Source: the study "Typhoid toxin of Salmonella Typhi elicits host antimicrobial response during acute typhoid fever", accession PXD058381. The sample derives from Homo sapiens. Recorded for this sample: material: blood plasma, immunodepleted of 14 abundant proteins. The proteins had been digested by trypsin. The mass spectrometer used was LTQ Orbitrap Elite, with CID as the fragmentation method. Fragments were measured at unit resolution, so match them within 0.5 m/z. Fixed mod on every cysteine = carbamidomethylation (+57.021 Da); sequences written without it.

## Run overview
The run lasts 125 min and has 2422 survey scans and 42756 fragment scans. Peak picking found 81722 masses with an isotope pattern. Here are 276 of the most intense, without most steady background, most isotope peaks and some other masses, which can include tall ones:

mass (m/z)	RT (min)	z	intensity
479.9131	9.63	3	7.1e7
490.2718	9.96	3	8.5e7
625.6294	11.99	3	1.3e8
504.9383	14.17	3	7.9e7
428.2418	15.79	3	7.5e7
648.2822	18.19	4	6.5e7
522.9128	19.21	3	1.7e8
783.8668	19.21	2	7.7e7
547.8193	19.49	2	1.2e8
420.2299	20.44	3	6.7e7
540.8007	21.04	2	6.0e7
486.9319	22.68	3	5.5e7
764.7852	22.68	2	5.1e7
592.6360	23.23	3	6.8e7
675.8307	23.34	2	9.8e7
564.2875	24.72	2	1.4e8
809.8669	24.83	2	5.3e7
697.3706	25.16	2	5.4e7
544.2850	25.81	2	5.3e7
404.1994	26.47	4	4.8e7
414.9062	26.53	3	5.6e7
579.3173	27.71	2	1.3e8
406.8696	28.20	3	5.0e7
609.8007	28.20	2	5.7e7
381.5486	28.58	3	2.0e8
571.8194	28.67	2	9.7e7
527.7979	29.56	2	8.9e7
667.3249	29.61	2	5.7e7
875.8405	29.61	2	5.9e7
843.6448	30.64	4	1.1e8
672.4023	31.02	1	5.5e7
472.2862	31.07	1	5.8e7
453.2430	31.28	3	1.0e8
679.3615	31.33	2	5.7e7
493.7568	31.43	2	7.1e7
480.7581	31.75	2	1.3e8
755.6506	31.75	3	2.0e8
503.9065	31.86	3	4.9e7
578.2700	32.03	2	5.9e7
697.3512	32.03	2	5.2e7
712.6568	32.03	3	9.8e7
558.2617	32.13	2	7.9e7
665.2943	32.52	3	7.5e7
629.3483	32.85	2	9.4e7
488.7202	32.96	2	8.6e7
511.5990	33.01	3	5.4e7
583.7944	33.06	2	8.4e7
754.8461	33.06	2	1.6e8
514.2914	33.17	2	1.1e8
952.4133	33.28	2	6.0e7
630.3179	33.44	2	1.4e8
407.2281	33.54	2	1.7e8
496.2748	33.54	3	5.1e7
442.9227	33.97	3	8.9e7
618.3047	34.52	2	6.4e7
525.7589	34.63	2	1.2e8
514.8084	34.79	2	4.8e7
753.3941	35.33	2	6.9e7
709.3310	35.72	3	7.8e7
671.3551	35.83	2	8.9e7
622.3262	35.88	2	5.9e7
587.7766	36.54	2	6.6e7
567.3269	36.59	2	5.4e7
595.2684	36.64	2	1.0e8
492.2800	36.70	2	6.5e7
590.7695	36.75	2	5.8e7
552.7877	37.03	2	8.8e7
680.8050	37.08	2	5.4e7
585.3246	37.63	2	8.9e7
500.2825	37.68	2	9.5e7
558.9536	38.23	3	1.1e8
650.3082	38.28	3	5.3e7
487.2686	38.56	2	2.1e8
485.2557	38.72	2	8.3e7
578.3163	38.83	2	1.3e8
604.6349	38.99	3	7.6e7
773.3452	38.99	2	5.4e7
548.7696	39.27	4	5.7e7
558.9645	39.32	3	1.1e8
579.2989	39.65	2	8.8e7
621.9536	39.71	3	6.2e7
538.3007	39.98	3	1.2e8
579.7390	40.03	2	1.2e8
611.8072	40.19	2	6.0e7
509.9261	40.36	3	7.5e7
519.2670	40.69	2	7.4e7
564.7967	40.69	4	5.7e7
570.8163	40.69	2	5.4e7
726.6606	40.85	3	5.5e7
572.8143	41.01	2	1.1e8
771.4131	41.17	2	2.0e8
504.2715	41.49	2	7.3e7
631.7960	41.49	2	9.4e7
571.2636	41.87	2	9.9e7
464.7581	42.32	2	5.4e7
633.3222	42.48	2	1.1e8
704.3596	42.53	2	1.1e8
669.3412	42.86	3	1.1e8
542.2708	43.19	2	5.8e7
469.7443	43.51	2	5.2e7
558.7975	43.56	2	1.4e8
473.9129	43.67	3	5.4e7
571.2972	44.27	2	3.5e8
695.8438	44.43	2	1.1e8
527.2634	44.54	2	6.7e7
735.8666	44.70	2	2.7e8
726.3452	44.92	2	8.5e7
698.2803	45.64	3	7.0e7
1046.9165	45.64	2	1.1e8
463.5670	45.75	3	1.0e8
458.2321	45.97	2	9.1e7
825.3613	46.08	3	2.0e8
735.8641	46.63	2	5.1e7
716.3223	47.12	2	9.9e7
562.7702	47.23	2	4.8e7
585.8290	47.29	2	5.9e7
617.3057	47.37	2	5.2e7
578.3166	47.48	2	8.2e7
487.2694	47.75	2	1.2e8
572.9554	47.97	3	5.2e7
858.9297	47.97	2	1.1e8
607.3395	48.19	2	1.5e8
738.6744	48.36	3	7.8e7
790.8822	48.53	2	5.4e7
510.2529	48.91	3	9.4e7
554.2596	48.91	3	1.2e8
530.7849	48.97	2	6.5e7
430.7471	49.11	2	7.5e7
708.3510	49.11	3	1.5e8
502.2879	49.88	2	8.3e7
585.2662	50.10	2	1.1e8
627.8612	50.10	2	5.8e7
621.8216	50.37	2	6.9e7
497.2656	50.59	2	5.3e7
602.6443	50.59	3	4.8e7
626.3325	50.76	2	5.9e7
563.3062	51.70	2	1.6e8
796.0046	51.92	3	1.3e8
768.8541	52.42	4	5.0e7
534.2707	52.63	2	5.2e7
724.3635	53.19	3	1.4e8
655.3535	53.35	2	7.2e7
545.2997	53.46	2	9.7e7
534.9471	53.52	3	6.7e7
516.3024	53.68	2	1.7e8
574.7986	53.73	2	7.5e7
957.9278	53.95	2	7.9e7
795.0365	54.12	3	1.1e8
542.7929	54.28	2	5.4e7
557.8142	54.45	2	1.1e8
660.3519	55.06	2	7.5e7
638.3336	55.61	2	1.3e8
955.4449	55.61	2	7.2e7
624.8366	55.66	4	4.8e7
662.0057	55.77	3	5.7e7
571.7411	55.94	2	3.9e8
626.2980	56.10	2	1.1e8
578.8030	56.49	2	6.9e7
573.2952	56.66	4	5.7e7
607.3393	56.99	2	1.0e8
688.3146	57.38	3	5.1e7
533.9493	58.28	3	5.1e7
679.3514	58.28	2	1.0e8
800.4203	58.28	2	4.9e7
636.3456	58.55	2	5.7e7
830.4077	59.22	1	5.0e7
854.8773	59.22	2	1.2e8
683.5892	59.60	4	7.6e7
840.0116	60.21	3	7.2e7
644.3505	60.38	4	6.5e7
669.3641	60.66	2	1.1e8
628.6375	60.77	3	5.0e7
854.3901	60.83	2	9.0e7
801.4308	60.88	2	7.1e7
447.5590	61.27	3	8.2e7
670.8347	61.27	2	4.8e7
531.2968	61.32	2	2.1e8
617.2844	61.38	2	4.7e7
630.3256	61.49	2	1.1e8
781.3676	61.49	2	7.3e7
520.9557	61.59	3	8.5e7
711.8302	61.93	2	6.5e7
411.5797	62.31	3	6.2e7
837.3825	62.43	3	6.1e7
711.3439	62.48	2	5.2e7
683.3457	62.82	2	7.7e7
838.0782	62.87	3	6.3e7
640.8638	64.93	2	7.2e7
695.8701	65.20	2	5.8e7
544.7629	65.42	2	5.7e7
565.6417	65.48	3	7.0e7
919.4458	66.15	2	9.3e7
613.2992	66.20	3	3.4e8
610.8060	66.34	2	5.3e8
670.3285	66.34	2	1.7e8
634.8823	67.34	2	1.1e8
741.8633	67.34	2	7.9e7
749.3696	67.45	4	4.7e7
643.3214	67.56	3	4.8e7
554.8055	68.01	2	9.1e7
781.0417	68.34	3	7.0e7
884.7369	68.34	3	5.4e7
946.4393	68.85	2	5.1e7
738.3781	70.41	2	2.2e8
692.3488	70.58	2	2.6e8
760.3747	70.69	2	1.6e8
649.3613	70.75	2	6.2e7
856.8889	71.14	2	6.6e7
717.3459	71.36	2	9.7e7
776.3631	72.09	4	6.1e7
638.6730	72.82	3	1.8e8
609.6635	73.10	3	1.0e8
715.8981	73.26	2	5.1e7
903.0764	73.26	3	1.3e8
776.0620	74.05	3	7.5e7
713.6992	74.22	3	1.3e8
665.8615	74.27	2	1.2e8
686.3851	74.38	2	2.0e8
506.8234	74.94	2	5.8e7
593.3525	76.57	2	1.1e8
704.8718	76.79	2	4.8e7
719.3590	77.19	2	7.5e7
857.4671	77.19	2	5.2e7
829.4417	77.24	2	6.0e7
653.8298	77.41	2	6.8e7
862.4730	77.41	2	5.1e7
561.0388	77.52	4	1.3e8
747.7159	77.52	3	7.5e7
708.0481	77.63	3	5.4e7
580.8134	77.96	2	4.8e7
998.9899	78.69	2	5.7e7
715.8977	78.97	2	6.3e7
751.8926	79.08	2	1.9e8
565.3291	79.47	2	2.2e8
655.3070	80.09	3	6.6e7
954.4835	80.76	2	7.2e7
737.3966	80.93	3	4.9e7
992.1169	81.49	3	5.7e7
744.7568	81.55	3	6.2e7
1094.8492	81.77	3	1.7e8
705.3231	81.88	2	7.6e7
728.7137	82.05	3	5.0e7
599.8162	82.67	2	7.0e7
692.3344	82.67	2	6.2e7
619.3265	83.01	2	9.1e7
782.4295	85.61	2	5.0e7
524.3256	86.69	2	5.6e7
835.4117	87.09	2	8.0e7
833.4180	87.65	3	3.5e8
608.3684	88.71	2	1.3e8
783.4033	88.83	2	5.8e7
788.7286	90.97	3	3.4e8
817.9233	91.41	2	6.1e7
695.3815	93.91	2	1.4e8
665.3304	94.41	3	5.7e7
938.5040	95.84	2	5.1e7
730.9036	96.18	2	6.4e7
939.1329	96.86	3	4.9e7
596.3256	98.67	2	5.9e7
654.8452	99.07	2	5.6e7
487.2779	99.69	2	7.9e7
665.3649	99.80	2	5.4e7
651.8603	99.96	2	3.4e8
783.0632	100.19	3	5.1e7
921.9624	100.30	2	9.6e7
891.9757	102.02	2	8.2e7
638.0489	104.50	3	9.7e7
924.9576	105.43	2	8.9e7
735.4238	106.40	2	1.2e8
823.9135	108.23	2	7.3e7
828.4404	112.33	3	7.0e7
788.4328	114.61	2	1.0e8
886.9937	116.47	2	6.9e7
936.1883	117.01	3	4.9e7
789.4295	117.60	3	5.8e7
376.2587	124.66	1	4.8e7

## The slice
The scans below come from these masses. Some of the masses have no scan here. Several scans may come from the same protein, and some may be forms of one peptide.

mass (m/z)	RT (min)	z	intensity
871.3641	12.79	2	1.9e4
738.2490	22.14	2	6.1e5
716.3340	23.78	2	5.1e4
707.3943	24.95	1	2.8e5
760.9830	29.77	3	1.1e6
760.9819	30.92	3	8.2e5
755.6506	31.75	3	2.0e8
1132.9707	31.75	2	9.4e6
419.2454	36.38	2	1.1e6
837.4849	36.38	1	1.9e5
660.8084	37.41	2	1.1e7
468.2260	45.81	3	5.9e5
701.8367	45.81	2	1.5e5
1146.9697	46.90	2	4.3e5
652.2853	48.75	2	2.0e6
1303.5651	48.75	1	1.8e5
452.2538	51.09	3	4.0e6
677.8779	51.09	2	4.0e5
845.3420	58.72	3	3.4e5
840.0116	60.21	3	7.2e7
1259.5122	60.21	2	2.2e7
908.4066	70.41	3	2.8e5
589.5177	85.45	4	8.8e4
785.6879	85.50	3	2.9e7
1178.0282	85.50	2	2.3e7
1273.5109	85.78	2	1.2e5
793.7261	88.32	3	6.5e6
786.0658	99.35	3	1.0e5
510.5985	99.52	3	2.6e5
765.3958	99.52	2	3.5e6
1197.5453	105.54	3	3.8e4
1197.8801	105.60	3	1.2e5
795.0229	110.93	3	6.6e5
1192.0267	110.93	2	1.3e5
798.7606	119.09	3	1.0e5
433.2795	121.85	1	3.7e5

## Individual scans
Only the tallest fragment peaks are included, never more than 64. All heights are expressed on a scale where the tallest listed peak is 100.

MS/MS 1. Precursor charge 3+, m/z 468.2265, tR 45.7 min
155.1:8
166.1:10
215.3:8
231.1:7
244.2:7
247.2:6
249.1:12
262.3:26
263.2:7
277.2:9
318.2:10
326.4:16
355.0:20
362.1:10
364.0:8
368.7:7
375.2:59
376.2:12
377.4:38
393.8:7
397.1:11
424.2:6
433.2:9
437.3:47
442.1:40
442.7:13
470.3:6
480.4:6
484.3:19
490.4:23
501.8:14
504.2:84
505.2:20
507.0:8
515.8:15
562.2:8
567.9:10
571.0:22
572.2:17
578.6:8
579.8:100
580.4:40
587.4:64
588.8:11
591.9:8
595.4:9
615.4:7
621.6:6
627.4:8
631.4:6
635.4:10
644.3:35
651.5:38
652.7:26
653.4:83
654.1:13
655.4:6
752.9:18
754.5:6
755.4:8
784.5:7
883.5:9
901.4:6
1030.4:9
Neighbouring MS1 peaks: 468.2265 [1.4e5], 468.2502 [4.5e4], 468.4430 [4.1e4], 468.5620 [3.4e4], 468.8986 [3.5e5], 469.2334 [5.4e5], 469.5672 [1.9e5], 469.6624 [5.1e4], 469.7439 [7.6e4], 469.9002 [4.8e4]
Peak labels: y2 +DK = 262.3; y3 +I = 375.2; y5 +YI = 651.5; y10(2+) = 579.8; b5 = 504.2; y2-H2O = 244.2; y4-H2O = 470.3; b6(2+) or y5(2+) = 326.4; y3 M+1 = 376.2; b5 M+1 = 505.2
Putative IDs:
1. NMSGNFTYIIDK [0.99]

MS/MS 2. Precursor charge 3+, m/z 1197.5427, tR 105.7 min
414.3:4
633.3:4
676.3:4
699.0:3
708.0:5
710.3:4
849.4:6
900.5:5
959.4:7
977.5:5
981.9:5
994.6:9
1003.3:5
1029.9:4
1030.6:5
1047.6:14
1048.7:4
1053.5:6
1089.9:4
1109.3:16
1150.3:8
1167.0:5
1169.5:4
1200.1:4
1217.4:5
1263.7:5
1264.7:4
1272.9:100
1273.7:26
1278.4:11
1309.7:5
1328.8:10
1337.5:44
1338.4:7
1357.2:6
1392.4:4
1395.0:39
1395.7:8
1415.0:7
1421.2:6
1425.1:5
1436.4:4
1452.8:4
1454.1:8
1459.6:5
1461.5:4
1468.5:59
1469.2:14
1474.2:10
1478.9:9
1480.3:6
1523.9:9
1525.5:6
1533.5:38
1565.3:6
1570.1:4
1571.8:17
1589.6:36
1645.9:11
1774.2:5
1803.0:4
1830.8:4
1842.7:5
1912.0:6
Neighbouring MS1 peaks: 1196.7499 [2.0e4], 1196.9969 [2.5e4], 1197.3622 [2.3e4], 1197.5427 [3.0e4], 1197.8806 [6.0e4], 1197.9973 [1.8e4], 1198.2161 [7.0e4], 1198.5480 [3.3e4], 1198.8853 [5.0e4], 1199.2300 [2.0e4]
Peak labels: y5 = 633.3; y11(2+) = 708.0; y16(2+) = 994.6; y18(2+) +ND = 1109.3; y21(2+) +PTE = 1272.9; y22(2+) +E = 1337.5; y23(2+) +D = 1395.0; y24(2+) +F = 1468.5; y26(2+) +LE = 1589.6; y27(2+) +I = 1645.9; b3 +WNI = 414.3; b8 = 1047.6; b16(2+) = 981.9; b19(2+) +LTR = 1167.0; y21-H2O(2+) = 1263.7; y25-H2O(2+) = 1523.9; b7-H2O = 900.5; b8 M+1 = 1048.7
Putative IDs:
1. WNILEFDEPTENDAQCLTRPYYSDVDIMR [0.90]

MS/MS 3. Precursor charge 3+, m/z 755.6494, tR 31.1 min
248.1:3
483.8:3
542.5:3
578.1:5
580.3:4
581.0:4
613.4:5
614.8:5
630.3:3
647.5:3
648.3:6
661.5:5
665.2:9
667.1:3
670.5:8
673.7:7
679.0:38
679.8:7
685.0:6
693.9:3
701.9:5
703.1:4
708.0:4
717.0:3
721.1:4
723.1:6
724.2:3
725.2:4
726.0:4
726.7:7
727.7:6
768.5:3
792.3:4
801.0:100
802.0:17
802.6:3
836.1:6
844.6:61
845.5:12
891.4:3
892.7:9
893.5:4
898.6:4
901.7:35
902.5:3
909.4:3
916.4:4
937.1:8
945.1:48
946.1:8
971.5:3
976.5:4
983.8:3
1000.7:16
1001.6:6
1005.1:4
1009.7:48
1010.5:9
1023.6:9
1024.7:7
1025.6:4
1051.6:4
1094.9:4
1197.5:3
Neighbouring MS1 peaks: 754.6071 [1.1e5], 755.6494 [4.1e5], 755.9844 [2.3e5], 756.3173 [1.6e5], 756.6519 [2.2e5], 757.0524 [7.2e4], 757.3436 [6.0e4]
Peak labels: y6 = 768.5; y9 +PGT = 1023.6; y10(2+) +H = 581.0; y12(2+) +PV = 679.0; y14(2+) +PF = 801.0; y15(2+) +S = 844.6; y16(2+) +N = 901.7; y17(2+) +S = 945.1; b5 = 578.1; b6 +S = 665.2; b8-H2O = 891.4; y16-H2O(2+) or y16-NH3(2+) = 892.7; y18(2+) or b18(2+) = 1009.7; y9 M+1 = 1024.7
Putative IDs:
1. SCESNSPFPVHPGTAECCTK [0.99]

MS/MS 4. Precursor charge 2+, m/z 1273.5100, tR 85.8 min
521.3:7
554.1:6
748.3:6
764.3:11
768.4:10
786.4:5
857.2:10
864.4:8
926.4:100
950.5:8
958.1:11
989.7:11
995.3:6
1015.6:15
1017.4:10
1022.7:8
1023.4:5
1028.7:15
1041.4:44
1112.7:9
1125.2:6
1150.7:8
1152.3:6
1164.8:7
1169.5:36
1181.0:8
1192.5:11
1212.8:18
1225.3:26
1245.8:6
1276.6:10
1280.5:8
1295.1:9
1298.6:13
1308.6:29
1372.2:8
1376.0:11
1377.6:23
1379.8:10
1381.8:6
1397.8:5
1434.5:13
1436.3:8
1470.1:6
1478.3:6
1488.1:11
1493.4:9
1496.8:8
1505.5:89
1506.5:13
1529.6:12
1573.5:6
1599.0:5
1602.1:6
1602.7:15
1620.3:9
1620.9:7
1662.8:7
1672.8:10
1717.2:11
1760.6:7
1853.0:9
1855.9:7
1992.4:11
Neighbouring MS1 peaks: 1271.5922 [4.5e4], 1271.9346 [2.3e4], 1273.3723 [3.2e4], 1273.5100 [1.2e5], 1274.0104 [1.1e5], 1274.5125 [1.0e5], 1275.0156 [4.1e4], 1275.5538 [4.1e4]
Peak labels: y4 = 554.1; y7 +PDC = 926.4; y8 +D = 1041.4; y9 +A = 1112.7; y10 +G = 1169.5; y11 +E = 1298.6; y13 +CA = 1529.6; y15 +AC = 1760.6; b7 = 786.4; b8 +A = 857.2; b9 +C = 1017.4; b12 +CAE = 1377.6; b13 +G = 1434.5; b14 +A = 1505.5; b15 +D = 1620.9; y8-H2O = 1023.4; y10-NH3 = 1152.3; y11-H2O = 1280.5; b7-H2O = 768.4; b15-H2O = 1602.7; b14 M+1 = 1506.5
Putative IDs:
1. (fo)-EVVSLTEACCAEGADPDCYDTR [0.35]
2. something unlisted [0.65]

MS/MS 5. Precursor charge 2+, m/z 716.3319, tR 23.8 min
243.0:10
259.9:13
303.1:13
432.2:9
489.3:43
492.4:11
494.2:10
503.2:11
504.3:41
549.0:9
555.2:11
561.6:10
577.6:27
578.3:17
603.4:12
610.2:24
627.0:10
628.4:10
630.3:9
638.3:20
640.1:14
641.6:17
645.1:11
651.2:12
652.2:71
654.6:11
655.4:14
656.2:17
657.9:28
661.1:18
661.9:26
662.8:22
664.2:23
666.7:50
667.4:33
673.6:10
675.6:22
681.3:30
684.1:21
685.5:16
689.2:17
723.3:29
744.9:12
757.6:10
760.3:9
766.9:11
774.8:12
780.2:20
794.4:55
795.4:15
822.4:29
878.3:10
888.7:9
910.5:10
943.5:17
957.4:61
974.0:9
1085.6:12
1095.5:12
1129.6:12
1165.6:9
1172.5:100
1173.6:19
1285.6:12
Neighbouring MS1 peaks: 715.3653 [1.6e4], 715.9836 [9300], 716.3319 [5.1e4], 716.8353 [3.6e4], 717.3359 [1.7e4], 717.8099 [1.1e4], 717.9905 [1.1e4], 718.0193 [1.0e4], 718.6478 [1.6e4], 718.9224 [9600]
Peak labels: y2 +K(fo)K = 303.1; y3 +E = 432.2; y4 +G = 489.3; y5 +Y = 652.2; y6 +A = 723.3; y7 +A = 794.4; y8 +Y = 957.4; y9 +Q = 1085.6; y10 +S = 1172.5; y11(2+) +C = 666.7; b2 +VC = 259.9; b5 +SQY = 638.3; b7 +AA = 780.2; b8 +Y = 943.5; b10 +GE = 1129.6; b11 +K(fo) = 1285.6; a5 = 610.2; a6 = 681.3; y7 M+1 = 795.4; y10 M+1 = 1173.6
Putative IDs:
1. VCSQYAAYGEK(fo)K [0.90]

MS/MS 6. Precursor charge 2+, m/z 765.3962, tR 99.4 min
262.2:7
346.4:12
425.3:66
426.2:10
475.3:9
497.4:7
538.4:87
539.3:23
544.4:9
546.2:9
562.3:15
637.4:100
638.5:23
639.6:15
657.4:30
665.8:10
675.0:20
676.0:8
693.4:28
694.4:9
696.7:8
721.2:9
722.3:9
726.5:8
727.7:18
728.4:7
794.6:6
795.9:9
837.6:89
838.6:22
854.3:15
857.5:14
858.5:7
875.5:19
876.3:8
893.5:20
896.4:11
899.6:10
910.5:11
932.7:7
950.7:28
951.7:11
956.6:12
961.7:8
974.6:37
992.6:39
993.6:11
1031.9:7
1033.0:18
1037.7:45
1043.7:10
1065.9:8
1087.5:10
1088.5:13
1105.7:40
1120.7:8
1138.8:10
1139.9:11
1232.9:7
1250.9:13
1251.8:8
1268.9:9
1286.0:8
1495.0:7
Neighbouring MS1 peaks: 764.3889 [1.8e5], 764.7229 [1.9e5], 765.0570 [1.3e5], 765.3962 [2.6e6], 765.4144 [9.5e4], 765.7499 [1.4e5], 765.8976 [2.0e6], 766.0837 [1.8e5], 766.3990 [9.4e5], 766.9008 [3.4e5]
Peak labels: y2 +SR = 262.2; y3 +Y = 425.3; y4 +L = 538.4; y5 +V = 637.4; y7 +SL = 837.6; y8 +L = 950.7; y9 +S = 1037.7; y10 +T = 1138.8; b6 = 693.4; b8 +SL = 893.5; b9 +V = 992.6; b10 +L = 1105.7; y8-H2O = 932.7; y10-H2O = 1120.7; b4-H2O = 475.3; b5-H2O = 562.3; b8-H2O = 875.5; b9-H2O = 974.6; y3 M+1 = 426.2; y4 M+1 = 539.3; y5 M+1 = 638.5; b6 M+1 = 694.4; y7 M+1 = 838.6; b8-H2O M+1 = 876.3; y8 M+1 = 951.7; b9 M+1 = 993.6
Putative IDs:
1. EDFTSLSLVLYSR [0.99]

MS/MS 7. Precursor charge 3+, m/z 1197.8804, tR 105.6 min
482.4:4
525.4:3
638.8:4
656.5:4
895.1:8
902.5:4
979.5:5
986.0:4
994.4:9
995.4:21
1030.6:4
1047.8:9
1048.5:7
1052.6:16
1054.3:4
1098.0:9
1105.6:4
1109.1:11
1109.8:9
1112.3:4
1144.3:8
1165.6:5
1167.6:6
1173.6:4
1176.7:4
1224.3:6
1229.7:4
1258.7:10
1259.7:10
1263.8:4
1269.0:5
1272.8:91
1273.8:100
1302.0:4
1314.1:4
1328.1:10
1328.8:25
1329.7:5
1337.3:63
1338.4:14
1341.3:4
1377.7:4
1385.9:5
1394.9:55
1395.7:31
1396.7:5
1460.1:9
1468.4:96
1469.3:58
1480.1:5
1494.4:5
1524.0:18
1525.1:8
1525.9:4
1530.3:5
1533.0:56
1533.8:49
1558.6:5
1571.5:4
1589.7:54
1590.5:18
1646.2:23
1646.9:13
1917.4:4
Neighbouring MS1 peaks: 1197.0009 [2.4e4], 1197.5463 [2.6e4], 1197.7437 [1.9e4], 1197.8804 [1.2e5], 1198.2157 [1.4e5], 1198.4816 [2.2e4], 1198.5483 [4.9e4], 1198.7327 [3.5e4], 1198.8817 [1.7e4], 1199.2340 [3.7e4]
Peak labels: y10 = 1258.7; y14(2+) = 895.1; y16(2+) +AQ = 994.4; y18(2+) +ND = 1109.1; y19(2+) +E = 1173.6; y20(2+) +T = 1224.3; y21(2+) +P = 1272.8; y22(2+) +E = 1337.3; y23(2+) +D = 1394.9; y24(2+) +F = 1468.4; y25(2+) +E = 1533.0; y26(2+) +L = 1589.7; y27(2+) +I = 1646.2; y27(3+) = 1098.0; b5 = 656.5; y21-H2O(2+) = 1263.8; y22-H2O(2+) = 1328.1; b9 or y9-NH3 = 1144.3; y25-H2O(2+) or y25-NH3(2+) = 1524.0
Putative IDs:
1. WNILEFDEPTENDAQCLTRPYYSDVDIMR isolated at M+1 [0.35]
2. WNILEFDEPTENDAQ(deam)CLTRPYYSDVDIMR [0.25]
3. something unlisted [0.40]

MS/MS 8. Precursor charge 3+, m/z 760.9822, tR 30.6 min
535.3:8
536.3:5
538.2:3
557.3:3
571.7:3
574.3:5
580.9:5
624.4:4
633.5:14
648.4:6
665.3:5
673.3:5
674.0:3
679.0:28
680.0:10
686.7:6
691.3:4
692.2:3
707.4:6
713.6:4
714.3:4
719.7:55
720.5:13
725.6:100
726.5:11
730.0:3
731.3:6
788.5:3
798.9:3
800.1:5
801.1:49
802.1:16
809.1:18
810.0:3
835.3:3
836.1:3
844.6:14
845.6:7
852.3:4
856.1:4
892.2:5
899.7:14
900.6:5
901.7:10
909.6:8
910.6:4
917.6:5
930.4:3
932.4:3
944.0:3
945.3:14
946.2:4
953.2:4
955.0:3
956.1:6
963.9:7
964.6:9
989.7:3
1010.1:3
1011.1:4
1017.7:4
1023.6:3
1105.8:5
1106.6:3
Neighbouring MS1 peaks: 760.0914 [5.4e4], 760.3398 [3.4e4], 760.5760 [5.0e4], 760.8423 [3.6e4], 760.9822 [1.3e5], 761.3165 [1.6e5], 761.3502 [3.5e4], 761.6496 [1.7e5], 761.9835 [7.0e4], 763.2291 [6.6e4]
Peak labels: no ion series assigned
Putative IDs: unassigned

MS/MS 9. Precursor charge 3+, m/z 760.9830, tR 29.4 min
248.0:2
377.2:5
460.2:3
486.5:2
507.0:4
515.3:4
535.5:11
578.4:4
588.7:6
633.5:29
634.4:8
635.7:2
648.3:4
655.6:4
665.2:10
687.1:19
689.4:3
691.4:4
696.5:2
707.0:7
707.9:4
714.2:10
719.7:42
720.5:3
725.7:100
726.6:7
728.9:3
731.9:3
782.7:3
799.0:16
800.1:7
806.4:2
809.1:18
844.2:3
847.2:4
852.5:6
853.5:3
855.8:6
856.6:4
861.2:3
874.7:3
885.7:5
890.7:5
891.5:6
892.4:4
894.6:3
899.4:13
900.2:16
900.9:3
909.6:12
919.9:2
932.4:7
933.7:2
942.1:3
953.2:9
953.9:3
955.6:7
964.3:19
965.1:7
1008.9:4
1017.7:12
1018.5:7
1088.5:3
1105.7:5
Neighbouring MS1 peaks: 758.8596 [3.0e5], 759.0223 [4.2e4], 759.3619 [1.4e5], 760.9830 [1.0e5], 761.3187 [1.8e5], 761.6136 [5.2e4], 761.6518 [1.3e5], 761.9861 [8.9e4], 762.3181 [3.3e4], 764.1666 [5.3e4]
Peak labels: y10(2+) = 588.7; y12(2+) +PV = 687.1; y14(2+) +PF = 809.1; y16(2+) +NS = 909.6; y17(2+) +S = 953.2; b3 +SCE = 377.2; b6 +SNS = 665.2; b13(2+) = 707.0; y18(2+) or b18(2+) = 1017.7
Putative IDs:
1. SCESNSPFPVHP(ox)GTAECCTK [0.35]
2. something unlisted [0.65]

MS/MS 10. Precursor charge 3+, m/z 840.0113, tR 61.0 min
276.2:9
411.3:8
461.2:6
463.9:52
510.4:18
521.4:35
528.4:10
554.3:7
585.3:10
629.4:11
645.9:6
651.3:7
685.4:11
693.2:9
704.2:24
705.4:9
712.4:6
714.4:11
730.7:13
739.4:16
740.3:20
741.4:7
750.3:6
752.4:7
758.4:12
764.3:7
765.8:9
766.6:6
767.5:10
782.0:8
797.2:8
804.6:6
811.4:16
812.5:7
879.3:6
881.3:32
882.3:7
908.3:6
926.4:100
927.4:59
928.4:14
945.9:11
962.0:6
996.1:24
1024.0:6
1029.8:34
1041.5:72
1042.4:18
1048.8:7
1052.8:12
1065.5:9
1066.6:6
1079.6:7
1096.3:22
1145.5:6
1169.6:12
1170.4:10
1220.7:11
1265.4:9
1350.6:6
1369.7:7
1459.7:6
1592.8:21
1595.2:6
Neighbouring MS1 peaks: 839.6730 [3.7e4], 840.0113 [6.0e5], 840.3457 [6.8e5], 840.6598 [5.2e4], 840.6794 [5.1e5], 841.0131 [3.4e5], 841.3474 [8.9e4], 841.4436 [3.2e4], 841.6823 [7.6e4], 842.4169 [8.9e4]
Peak labels: y2 +TR = 276.2; y4 +YD = 554.3; y5 +C = 714.4; y7 +PD = 926.4; y7(2+) = 463.9; y8 +D = 1041.5; y8(2+) = 521.4; y10 +GA = 1169.6; y10(2+) = 585.3; y12 +AE = 1369.7; y12(2+) = 685.4; y13(2+) +C = 765.8; y15(2+) +AC = 881.3; y17(2+) +TE = 996.1; y18(2+) +L = 1052.8; y19(2+) +S = 1096.3; y20(2+) +V = 1145.5; b5 = 528.4; b6 +T = 629.4; b7 +E = 758.4; b11 = 1220.7; b13(2+) +EG = 704.2; b14(2+) +A = 739.4; b15 +D = 1592.8; b15(2+) = 797.2; y7-H2O = 908.3; b5-H2O = 510.4; b14-H2O = 1459.7; b14-H2O(2+) = 730.7; y6-H2O or b8-H2O = 811.4; y7 M+1 = 927.4; y8 M+1 = 1042.4; y10 M+1 = 1170.4
Putative IDs:
1. EVVSLTEACCAEGADPDCYDTR [0.99]

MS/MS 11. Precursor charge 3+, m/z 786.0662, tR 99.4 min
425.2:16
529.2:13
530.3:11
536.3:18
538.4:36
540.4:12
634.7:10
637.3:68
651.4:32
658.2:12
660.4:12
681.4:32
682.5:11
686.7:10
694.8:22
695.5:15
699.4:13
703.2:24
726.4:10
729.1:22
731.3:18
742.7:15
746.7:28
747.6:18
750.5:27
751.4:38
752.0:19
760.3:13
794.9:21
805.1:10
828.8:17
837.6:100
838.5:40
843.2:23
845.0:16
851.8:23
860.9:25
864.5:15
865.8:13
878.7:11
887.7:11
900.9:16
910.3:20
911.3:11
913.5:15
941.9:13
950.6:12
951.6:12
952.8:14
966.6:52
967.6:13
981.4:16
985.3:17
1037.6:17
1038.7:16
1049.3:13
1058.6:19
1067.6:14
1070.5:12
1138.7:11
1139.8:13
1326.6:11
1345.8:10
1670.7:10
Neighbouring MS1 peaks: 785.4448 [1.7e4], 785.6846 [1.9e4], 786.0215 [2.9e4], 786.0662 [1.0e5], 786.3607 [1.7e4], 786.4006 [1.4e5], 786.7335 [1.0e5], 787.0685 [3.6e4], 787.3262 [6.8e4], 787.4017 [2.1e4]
Compared with scan 6, this peptide measures about 826.40 Da heavier. The peaks in common include that scan's y3, y4, y5, y7, y8, y9 and y10.
Peak labels: y3 +YSR = 425.2; y4 +L = 538.4; y5 +V = 637.3; y6 +L = 750.5; y7 +S = 837.6; y8 +L = 950.6; y9 +S = 1037.6; y10 +T = 1138.7; b4 = 529.2; b6 +LG = 699.4; b11(2+) = 660.4; b13(2+) +SL = 760.3; b15(2+) +SL = 860.9; b16(2+) +V = 910.3; b17(2+) +L = 966.6; b6-H2O = 681.4; b11-H2O(2+) = 651.4; b13-H2O(2+) = 751.4; b14-H2O(2+) = 794.9; b9(2+) or b14(3+) = 536.3; b6-H2O M+1 = 682.5; y7 M+1 = 838.5
Putative IDs:
1. (fo)-EFSHLGKEDFTSLSLVLYSR [0.65]
2. EFS(fo)HLGKEDFTSLSLVLYSR [0.20]
3. something unlisted [0.15]

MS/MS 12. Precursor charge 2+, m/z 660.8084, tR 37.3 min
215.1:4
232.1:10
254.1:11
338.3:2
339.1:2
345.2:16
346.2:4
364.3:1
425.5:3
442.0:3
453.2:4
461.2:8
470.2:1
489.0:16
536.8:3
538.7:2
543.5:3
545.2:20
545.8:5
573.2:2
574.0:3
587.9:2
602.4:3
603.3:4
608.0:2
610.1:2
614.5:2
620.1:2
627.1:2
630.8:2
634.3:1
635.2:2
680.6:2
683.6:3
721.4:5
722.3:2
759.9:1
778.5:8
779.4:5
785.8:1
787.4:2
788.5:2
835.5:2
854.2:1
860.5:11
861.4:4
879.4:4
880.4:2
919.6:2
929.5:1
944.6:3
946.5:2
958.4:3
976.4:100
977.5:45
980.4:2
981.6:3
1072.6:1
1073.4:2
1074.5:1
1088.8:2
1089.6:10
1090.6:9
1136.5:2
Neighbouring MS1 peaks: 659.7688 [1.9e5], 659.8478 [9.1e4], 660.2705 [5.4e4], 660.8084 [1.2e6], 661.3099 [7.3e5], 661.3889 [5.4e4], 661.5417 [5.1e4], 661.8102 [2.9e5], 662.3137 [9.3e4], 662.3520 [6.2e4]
Peak labels: y4 = 461.2; y6 +PY = 721.4; y7 +G = 778.5; y8 +T = 879.4; y9 +P = 976.4; y9(2+) = 489.0; y10 +I = 1089.6; y10(2+) = 545.2; b2 +AC = 232.1; b3 +I = 345.2; b8 = 860.5; y9-H2O = 958.4; b2-NH3 = 215.1; y6 M+1 = 722.3; y7 M+1 = 779.4; y8 M+1 = 880.4; y9 M+1 = 977.5
Putative IDs:
1. ACIPTGPYPCGK [0.99]

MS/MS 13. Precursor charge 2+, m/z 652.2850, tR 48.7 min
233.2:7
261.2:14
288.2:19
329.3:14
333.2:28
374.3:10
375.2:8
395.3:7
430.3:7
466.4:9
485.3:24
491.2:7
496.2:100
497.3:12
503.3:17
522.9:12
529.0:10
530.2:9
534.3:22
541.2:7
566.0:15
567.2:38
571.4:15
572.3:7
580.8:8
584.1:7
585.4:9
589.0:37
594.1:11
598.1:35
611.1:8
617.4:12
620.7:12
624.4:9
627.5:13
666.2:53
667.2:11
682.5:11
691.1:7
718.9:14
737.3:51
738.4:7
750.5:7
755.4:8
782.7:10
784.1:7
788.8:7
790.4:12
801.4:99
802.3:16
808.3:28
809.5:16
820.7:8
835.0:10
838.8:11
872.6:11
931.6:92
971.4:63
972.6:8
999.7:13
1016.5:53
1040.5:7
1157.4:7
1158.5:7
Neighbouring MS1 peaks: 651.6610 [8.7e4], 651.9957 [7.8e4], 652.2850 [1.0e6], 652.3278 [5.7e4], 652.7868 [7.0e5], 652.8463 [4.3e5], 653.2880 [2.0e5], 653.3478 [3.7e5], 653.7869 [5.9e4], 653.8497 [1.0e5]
Peak labels: y3 +GEK = 333.2; y4 +Y = 496.2; y5 +A = 567.2; y7 +YA = 801.4; y9 +SQ = 1016.5; y10(2+) +C = 589.0; b2 +(fo)-VC = 288.2; b3 +S = 375.2; b4 +Q = 503.3; b5 +Y = 666.2; b6 +A = 737.3; b7 +A = 808.3; b8 +Y = 971.4; b10 +GE = 1157.4; y10-H2O = 1158.5; b4-H2O = 485.3; b7-H2O = 790.4; y4 M+1 = 497.3; b5 M+1 = 667.2; b6 M+1 = 738.4; y7 M+1 = 802.3; b7 M+1 = 809.5; b8 M+1 = 972.6
Putative IDs:
1. (fo)-VCSQYAAYGEK [0.90]

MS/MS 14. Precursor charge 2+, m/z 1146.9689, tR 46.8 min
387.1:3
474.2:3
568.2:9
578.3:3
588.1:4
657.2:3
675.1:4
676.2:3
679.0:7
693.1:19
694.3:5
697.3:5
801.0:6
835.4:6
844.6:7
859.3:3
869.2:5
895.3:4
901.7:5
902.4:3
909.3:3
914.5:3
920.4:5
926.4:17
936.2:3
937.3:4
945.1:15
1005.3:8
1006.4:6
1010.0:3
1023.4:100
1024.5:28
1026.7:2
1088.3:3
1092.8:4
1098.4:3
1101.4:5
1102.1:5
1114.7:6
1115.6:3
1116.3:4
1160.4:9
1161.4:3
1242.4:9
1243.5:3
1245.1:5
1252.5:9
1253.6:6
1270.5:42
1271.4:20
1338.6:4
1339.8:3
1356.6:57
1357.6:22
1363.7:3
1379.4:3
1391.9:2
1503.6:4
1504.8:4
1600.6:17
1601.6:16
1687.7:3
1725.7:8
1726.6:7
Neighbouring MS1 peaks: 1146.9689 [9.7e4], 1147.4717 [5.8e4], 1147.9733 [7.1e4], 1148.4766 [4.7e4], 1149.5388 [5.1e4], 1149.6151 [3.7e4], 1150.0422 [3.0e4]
Compared with scan 3, the neutral mass is about 28.00 Da heavier. Recurring here: that scan's y9, y12(2+), y14(2+) and y17(2+). Shifted by that mass: that scan's b6 to 693.1.
Peak labels: y4 = 568.2; y5 +E = 697.3; y7 +TA = 869.2; y8 +G = 926.4; y9 +P = 1023.4; y10 +H = 1160.4; y12 +PV = 1356.6; y12(2+) = 679.0; y13 +F = 1503.6; y14 +P = 1600.6; y14(2+) = 801.0; y15 +S = 1687.7; y17(2+) +SN = 945.1; b6 = 693.1; b8 +PF = 937.3; b11 +PVH = 1270.5; b16 = 1725.7; y9-H2O = 1005.3; y12-H2O = 1338.6; b3-H2O = 387.1; b4-H2O = 474.2; b5-H2O = 588.1; b6-H2O = 675.1; b8-NH3 = 920.4; b10-NH3 = 1116.3; b11-H2O = 1252.5; a5 = 578.3; b6 M+1 = 694.3; y9 M+1 = 1024.5; y10 M+1 = 1161.4; b11 M+1 = 1271.4; y12-H2O M+1 = 1339.8; y12 M+1 = 1357.6; y13 M+1 = 1504.8; y14 M+1 = 1601.6; b16 M+1 = 1726.6
Putative IDs:
1. (fo)-SCESNSPFPVHPGTAECCTK [0.70]
2. S(fo)CESNSPFPVHPGTAECCTK [0.15]
3. something unlisted [0.15]

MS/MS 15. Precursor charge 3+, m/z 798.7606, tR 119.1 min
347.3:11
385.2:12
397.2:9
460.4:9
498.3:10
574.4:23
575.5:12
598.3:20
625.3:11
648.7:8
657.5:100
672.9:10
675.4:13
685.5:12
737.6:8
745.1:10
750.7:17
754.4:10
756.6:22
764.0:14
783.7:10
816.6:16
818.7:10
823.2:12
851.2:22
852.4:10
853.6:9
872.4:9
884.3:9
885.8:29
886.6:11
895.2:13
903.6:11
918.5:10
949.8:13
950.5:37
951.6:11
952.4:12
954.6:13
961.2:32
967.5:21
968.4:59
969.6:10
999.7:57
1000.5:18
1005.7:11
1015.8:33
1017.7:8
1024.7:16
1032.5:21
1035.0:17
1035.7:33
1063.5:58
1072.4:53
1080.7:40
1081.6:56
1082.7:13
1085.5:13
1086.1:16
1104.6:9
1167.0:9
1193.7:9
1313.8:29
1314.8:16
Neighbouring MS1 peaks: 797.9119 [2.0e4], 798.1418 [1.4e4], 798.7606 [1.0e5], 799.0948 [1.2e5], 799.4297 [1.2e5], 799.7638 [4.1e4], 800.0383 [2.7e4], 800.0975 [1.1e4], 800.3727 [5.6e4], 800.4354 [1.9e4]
Peak labels: y3 +LSK = 347.3; y4 +I = 460.4; y5 +N = 574.4; y6 +T = 675.4; y8 +DI = 903.6; y9 +E = 1032.5; y12 +PLA = 1313.8; y12(2+) = 657.5; y16(2+) = 885.8; y18(2+) +DL = 999.7; y19(2+) +A = 1035.0; b4 = 397.2; b6 +DL = 625.3; b9 +EDV = 968.4; b10 +L = 1081.6; b19(2+) = 1024.7; b9-H2O = 950.5; b10-H2O = 1063.5; b13-H2O(2+) = 672.9; b19-H2O(2+) = 1015.8; b7 or y14-H2O(2+) = 754.4; y20(2+) or y10-H2O = 1085.5; b9-H2O M+1 = 951.6; b9 M+1 = 969.6; b10 M+1 = 1082.7; y12 M+1 = 1314.8
Putative IDs:
1. (fo)-VPTADLEDVLPLAEDITNILSK [0.70]
2. VPT(fo)ADLEDVLPLAEDITNILSK [0.05]
3. something unlisted [0.25]

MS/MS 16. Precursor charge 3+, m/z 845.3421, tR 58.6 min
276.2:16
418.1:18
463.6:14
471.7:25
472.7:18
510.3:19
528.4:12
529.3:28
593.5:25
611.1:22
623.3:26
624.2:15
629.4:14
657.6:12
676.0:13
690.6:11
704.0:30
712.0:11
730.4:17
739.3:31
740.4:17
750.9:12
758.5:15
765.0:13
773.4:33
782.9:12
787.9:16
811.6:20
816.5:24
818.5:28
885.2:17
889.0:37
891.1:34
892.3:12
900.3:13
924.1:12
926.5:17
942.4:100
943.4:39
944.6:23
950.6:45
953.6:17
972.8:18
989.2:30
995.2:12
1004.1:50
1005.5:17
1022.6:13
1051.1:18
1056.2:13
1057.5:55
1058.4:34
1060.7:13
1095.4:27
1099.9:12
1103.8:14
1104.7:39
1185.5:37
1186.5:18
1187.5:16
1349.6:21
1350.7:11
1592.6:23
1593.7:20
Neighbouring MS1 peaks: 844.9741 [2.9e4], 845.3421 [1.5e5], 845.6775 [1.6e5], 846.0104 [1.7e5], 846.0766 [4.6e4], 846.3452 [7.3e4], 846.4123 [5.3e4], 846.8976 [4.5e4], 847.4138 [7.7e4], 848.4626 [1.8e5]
Peak labels: y2 +TR = 276.2; y7 = 942.4; y7(2+) = 471.7; y8 +D = 1057.5; y8(2+) = 529.3; y10 +GA = 1185.5; y10(2+) = 593.5; y11(2+) +E = 657.6; y13(2+) +CA = 773.4; y15(2+) +AC = 889.0; y16(2+) +E = 953.6; y17(2+) +T = 1004.1; y18(2+) +L = 1060.7; y19(2+) +S = 1103.8; b5 = 528.4; b6 +T = 629.4; b7 +E = 758.5; b11(2+) = 611.1; b12 +E = 1349.6; b13(2+) +G = 704.0; b14(2+) +A = 739.3; b15 +D = 1592.6; b5-H2O = 510.3; b15-H2O(2+) = 787.9; b14-H2O(2+) or a7 = 730.4; y7 M+1 = 943.4; y8 M+1 = 1058.4; y10 M+1 = 1186.5; b12 M+1 = 1350.7; b15 M+1 = 1593.7
Putative IDs:
1. EVVSLTEACCAEGADP(ox)DCYDTR [0.40]
2. something unlisted [0.60]

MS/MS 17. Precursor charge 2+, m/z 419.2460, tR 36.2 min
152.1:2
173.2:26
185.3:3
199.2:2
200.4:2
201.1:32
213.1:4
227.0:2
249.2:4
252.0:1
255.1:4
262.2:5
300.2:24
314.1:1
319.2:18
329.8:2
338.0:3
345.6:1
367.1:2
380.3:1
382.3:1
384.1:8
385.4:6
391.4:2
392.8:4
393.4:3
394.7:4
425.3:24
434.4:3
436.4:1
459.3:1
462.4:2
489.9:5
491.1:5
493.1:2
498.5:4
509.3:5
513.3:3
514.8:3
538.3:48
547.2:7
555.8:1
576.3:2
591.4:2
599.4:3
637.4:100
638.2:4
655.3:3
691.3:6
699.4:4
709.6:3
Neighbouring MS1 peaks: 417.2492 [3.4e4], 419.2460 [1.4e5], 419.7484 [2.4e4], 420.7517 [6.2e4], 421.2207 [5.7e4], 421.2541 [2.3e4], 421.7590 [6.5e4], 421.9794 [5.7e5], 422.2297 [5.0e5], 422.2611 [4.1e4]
Compared with scan 6, this peptide measures about 692.30 Da lighter. Recurring here: scan 6's y2, y3, y4 and y5. Moved by the same mass: that scan's b8 to 201.1 (b2 here), b9 to 300.2 (b3 here).
Peak labels: y2 +SR = 262.2; y3 +Y = 425.3; y4 +L = 538.3; y5 +V = 637.4; y5(2+) = 319.2; b2 +SL = 201.1; b3 +V = 300.2; a2 = 173.2; a4 = 385.4; y5 M+1 = 638.2
Putative IDs:
1. SLVLYSR [0.95]

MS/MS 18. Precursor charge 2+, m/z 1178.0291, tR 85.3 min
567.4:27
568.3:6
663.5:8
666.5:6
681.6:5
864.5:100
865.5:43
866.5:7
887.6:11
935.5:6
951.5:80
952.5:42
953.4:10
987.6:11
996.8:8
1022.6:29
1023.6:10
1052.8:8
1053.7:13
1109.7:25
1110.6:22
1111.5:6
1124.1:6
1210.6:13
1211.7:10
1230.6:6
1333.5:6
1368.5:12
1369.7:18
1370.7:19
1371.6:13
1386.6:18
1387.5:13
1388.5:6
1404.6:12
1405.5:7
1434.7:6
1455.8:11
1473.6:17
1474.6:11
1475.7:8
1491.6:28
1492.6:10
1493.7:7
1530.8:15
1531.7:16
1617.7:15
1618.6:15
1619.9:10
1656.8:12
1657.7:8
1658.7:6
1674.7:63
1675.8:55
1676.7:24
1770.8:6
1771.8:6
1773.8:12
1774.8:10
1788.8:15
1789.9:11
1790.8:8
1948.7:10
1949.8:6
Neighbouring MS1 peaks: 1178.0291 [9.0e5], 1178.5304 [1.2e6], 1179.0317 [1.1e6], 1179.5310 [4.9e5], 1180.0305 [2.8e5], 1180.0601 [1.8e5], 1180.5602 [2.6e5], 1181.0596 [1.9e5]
Peak labels: y4 = 567.4; y5 +V = 666.5; y7 +PT = 864.5; y8 +S = 951.5; y9 +A = 1022.6; y10 +S = 1109.7; y11 +T = 1210.6; y12 +C = 1370.7; y13 +C = 1530.8; y14 +S = 1617.7; y15 +G = 1674.7; y16 +V = 1773.8; y16(2+) = 887.6; b12 = 1333.5; b13 +A = 1404.6; b14 +S = 1491.6; b17 +PTV = 1788.8; b18 +C = 1948.7; y15-H2O = 1656.8; y18-H2O(2+) = 987.6; b13-H2O = 1386.6; b14-H2O = 1473.6; b17-H2O = 1770.8; y4 M+1 = 568.3; y7 M+1 = 865.5; y8 M+1 = 952.5; y9 M+1 = 1023.6; y10 M+1 = 1110.6; y11 M+1 = 1211.7; y12 M+1 = 1371.6; b13-H2O M+1 = 1387.5; b13 M+1 = 1405.5; b14-H2O M+1 = 1474.6; b14 M+1 = 1492.6; y13 M+1 = 1531.7; y14 M+1 = 1618.6; y15 M+1 = 1675.8; b17-H2O M+1 = 1771.8; y16 M+1 = 1774.8; b17 M+1 = 1789.9; b18 M+1 = 1949.8
Putative IDs:
1. SYLSMVGSCCTSASPTVCFLK [0.99]

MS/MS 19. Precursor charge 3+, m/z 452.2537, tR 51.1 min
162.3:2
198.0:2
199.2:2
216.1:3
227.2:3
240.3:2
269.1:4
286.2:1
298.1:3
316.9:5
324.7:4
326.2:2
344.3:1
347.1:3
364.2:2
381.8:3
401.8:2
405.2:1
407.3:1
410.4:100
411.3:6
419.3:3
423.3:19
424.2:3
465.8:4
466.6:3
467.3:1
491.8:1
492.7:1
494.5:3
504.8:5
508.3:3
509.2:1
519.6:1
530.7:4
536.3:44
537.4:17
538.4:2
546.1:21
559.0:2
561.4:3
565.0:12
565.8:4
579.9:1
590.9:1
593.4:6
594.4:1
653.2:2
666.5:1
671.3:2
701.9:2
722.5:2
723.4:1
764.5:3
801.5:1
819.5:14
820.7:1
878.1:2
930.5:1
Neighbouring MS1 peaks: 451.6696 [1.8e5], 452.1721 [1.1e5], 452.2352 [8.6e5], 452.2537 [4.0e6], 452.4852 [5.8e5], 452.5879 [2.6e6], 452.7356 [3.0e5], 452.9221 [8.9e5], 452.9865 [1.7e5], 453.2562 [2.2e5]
Peak labels: y3 +LSK = 347.1; y4 +F = 494.5; y5 +V = 593.4; y6 +E = 722.5; y7 +P = 819.5; y7(2+) = 410.4; b3 +(fo)-RTH = 423.3; b4 +L = 536.3; b6(2+) +PE = 381.8; b8(2+) +VF = 504.8; b9(2+) +L = 561.4; y2-H2O = 216.1; a4 = 508.3; b3 M+1 = 424.2; b4 M+1 = 537.4; y5 M+1 = 594.4
Putative IDs:
1. (fo)-RTHLPEVFLSK [0.85]
2. something unlisted [0.15]

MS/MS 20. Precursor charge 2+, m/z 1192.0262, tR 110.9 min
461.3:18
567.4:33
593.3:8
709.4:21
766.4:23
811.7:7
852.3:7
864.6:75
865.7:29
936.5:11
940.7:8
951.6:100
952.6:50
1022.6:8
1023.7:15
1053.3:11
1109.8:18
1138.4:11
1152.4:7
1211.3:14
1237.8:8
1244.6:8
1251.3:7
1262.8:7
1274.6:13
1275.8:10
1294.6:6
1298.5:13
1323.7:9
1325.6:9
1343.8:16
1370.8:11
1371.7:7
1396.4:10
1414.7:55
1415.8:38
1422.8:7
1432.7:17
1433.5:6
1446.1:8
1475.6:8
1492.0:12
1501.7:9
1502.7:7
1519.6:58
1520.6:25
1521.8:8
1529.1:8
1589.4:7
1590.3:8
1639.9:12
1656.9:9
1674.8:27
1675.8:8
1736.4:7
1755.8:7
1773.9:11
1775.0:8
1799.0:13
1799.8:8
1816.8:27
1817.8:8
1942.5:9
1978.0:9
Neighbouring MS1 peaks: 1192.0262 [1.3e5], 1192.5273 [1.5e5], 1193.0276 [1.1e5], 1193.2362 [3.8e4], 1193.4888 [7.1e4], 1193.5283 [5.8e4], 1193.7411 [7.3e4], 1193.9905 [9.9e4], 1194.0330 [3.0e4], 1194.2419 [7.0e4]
Against scan 18, this peptide measures about 27.99 Da heavier. The peaks in common include that scan's y4, y7, y8, y9, y10, y12, y15 and y16. Shifted by that mass: scan 18's b13 to 1432.7, b14 to 1519.6, b17 to 1816.8.
Peak labels: y4 = 567.4; y7 +PTV = 864.6; y8 +S = 951.6; y9 +A = 1022.6; y10 +S = 1109.8; y12 +CT = 1370.8; y15 +GSC = 1674.8; y16 +V = 1773.9; y19(2+) +LSM = 1053.3; b6 = 709.4; b7 +G = 766.4; b11 = 1274.6; b13 +SA = 1432.7; b14 +S = 1519.6; b17 +PTV = 1816.8; y15-H2O = 1656.9; y16-H2O = 1755.8; b4-H2O = 461.3; b5-NH3 = 593.3; b13-H2O = 1414.7; b14-H2O = 1501.7; y7 M+1 = 865.7; y8 M+1 = 952.6; b11 M+1 = 1275.8; y12 M+1 = 1371.7; b13-H2O M+1 = 1415.8; b13 M+1 = 1433.5; b14 M+1 = 1520.6; y15 M+1 = 1675.8; y16 M+1 = 1775.0; b17 M+1 = 1817.8
Putative IDs:
1. (fo)-SYLSMVGSCCTSASPTVCFLK [0.85]
2. something unlisted [0.15]

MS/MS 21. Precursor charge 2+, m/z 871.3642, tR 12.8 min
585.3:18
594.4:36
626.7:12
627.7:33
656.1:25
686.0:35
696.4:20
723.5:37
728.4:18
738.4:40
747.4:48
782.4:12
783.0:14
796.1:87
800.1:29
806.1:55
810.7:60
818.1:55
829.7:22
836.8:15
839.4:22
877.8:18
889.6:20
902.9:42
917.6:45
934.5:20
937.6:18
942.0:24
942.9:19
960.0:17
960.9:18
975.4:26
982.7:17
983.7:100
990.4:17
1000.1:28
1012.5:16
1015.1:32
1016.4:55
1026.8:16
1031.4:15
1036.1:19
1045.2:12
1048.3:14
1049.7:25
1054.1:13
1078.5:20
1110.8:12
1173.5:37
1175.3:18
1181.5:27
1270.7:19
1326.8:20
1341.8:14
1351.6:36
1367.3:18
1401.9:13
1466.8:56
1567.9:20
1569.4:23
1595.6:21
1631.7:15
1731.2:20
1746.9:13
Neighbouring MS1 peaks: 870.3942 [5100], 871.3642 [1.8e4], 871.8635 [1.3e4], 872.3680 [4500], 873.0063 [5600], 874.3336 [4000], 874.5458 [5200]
Peak labels: y7 = 723.5; y8 +S = 810.7; y10 +GD = 982.7; y11 +Q = 1110.8; y12 +C = 1270.7; y13 +A = 1341.8; b14 = 1466.8; b15 +T = 1567.9
Putative IDs:
1. (fo)-QEDACQGDSGGPHVTR [0.35]
2. something unlisted [0.65]

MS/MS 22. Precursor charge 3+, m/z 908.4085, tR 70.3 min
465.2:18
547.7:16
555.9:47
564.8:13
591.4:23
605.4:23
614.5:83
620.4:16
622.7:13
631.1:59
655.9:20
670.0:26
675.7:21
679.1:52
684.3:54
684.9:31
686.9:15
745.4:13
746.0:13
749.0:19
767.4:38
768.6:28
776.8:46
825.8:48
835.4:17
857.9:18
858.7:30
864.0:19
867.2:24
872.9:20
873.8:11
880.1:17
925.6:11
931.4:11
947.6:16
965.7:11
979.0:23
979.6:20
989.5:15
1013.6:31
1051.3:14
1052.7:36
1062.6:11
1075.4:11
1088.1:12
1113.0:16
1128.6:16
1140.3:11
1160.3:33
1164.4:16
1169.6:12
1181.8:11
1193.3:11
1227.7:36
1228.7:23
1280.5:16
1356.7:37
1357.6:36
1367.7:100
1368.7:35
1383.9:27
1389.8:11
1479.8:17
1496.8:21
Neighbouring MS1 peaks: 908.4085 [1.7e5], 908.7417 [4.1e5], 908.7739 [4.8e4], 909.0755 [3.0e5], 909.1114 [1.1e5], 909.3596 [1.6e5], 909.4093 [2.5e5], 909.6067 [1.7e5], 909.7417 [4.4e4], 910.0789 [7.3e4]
Peak labels: no ion series assigned
Putative IDs: none found

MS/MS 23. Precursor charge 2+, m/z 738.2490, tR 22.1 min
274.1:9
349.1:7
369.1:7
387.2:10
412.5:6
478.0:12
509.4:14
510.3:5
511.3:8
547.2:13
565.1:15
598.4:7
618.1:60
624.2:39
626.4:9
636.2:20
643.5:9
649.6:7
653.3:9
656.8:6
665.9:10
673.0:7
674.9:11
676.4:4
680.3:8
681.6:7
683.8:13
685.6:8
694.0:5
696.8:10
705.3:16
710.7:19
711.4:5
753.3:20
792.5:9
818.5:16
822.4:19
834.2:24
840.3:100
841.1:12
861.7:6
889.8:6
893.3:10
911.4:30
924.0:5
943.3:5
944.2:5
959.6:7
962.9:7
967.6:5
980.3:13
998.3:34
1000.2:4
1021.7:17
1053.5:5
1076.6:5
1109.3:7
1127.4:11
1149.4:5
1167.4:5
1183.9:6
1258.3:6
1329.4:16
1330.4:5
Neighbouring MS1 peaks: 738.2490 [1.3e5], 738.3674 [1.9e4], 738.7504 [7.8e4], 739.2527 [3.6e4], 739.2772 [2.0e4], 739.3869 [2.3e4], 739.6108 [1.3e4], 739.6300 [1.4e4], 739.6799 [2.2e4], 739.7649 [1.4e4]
Peak labels: y4 = 509.4; y5 +D = 624.2; y6 +E = 753.3; y7 +S = 840.3; y8 +A = 911.4; y9 +S = 998.3; b3 +(fo)-CCE = 478.0; b4 +S = 565.1; b5 +A = 636.2; b10 = 1258.3; b11 +A = 1329.4; y7-H2O = 822.4; y8-H2O = 893.3; y9-H2O = 980.3; b4-H2O = 547.2; b5-H2O = 618.1; b6-H2O = 705.3; b7-H2O = 834.2; y10 or b9 = 1127.4; y4 M+1 = 510.3; y7 M+1 = 841.1; b11 M+1 = 1330.4
Putative IDs:
1. (fo)-CCESASEDCMAK [0.90]

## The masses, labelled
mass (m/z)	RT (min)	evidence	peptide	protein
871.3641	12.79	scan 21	(fo)-QEDACQGDSGGPHVTR (only a guess)	F10, if the peptide is right
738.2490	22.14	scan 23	(fo)-CCESASEDCMAK	GC
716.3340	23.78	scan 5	VCSQYAAYGEK(fo)K	GC
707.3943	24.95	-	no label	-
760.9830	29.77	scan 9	SCESNSPFPVHP(ox)GTAECCTK (only a guess)	GC, if the peptide is right
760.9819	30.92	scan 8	no label	-
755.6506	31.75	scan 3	SCESNSPFPVHPGTAECCTK	GC
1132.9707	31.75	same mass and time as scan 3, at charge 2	SCESNSPFPVHPGTAECCTK	GC
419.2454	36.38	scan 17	SLVLYSR	GC
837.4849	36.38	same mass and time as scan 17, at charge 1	SLVLYSR	GC
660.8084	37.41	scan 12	ACIPTGPYPCGK	F10
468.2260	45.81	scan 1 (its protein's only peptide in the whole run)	NMSGNFTYIIDK	IFNAR2 (rests on one peptide)
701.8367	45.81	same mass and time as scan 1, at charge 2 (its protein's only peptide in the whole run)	NMSGNFTYIIDK	IFNAR2 (rests on one peptide)
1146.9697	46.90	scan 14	(fo)-SCESNSPFPVHPGTAECCTK (site uncertain)	GC
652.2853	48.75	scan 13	(fo)-VCSQYAAYGEK	GC
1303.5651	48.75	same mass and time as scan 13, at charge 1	(fo)-VCSQYAAYGEK	GC
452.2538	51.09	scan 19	(fo)-RTHLPEVFLSK	GC
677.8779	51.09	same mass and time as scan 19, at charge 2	(fo)-RTHLPEVFLSK	GC
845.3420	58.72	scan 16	EVVSLTEACCAEGADP(ox)DCYDTR (only a guess)	GC, if the peptide is right
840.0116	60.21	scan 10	EVVSLTEACCAEGADPDCYDTR	GC
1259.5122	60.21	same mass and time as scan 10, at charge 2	EVVSLTEACCAEGADPDCYDTR	GC
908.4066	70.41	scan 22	no label	-
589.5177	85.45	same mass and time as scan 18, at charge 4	SYLSMVGSCCTSASPTVCFLK	GC
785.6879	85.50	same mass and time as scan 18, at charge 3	SYLSMVGSCCTSASPTVCFLK	GC
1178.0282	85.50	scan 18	SYLSMVGSCCTSASPTVCFLK	GC
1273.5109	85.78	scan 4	(fo)-EVVSLTEACCAEGADPDCYDTR (only a guess)	GC, if the peptide is right
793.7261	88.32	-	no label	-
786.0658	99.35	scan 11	(fo)-EFSHLGKEDFTSLSLVLYSR (site uncertain)	GC
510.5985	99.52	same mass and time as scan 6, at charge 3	EDFTSLSLVLYSR	GC
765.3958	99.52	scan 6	EDFTSLSLVLYSR	GC
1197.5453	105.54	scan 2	WNILEFDEPTENDAQCLTRPYYSDVDIMR	F5
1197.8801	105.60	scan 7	WNILEFDEPTENDAQCLTRPYYSDVDIMR isolated at M+1 (only a guess)	F5, if the peptide is right
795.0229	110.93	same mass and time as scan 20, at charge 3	(fo)-SYLSMVGSCCTSASPTVCFLK	GC
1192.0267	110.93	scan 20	(fo)-SYLSMVGSCCTSASPTVCFLK	GC
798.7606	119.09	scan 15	(fo)-VPTADLEDVLPLAEDITNILSK (uncertain)	GC, if the peptide is right
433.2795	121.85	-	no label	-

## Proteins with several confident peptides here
- Scans 3, 5, 6, 10, 11, 13, 14, 17, 18, 19, 20 and 23: 10 peptides of Vitamin D-binding protein (GC, P02774). These scans cover residues 31-50, 66-87, 95-114, 181-201, 219-230, 265-276 and 353-363 of its 474 residues. Scans 4, 9, 15 and 16 may belong here too.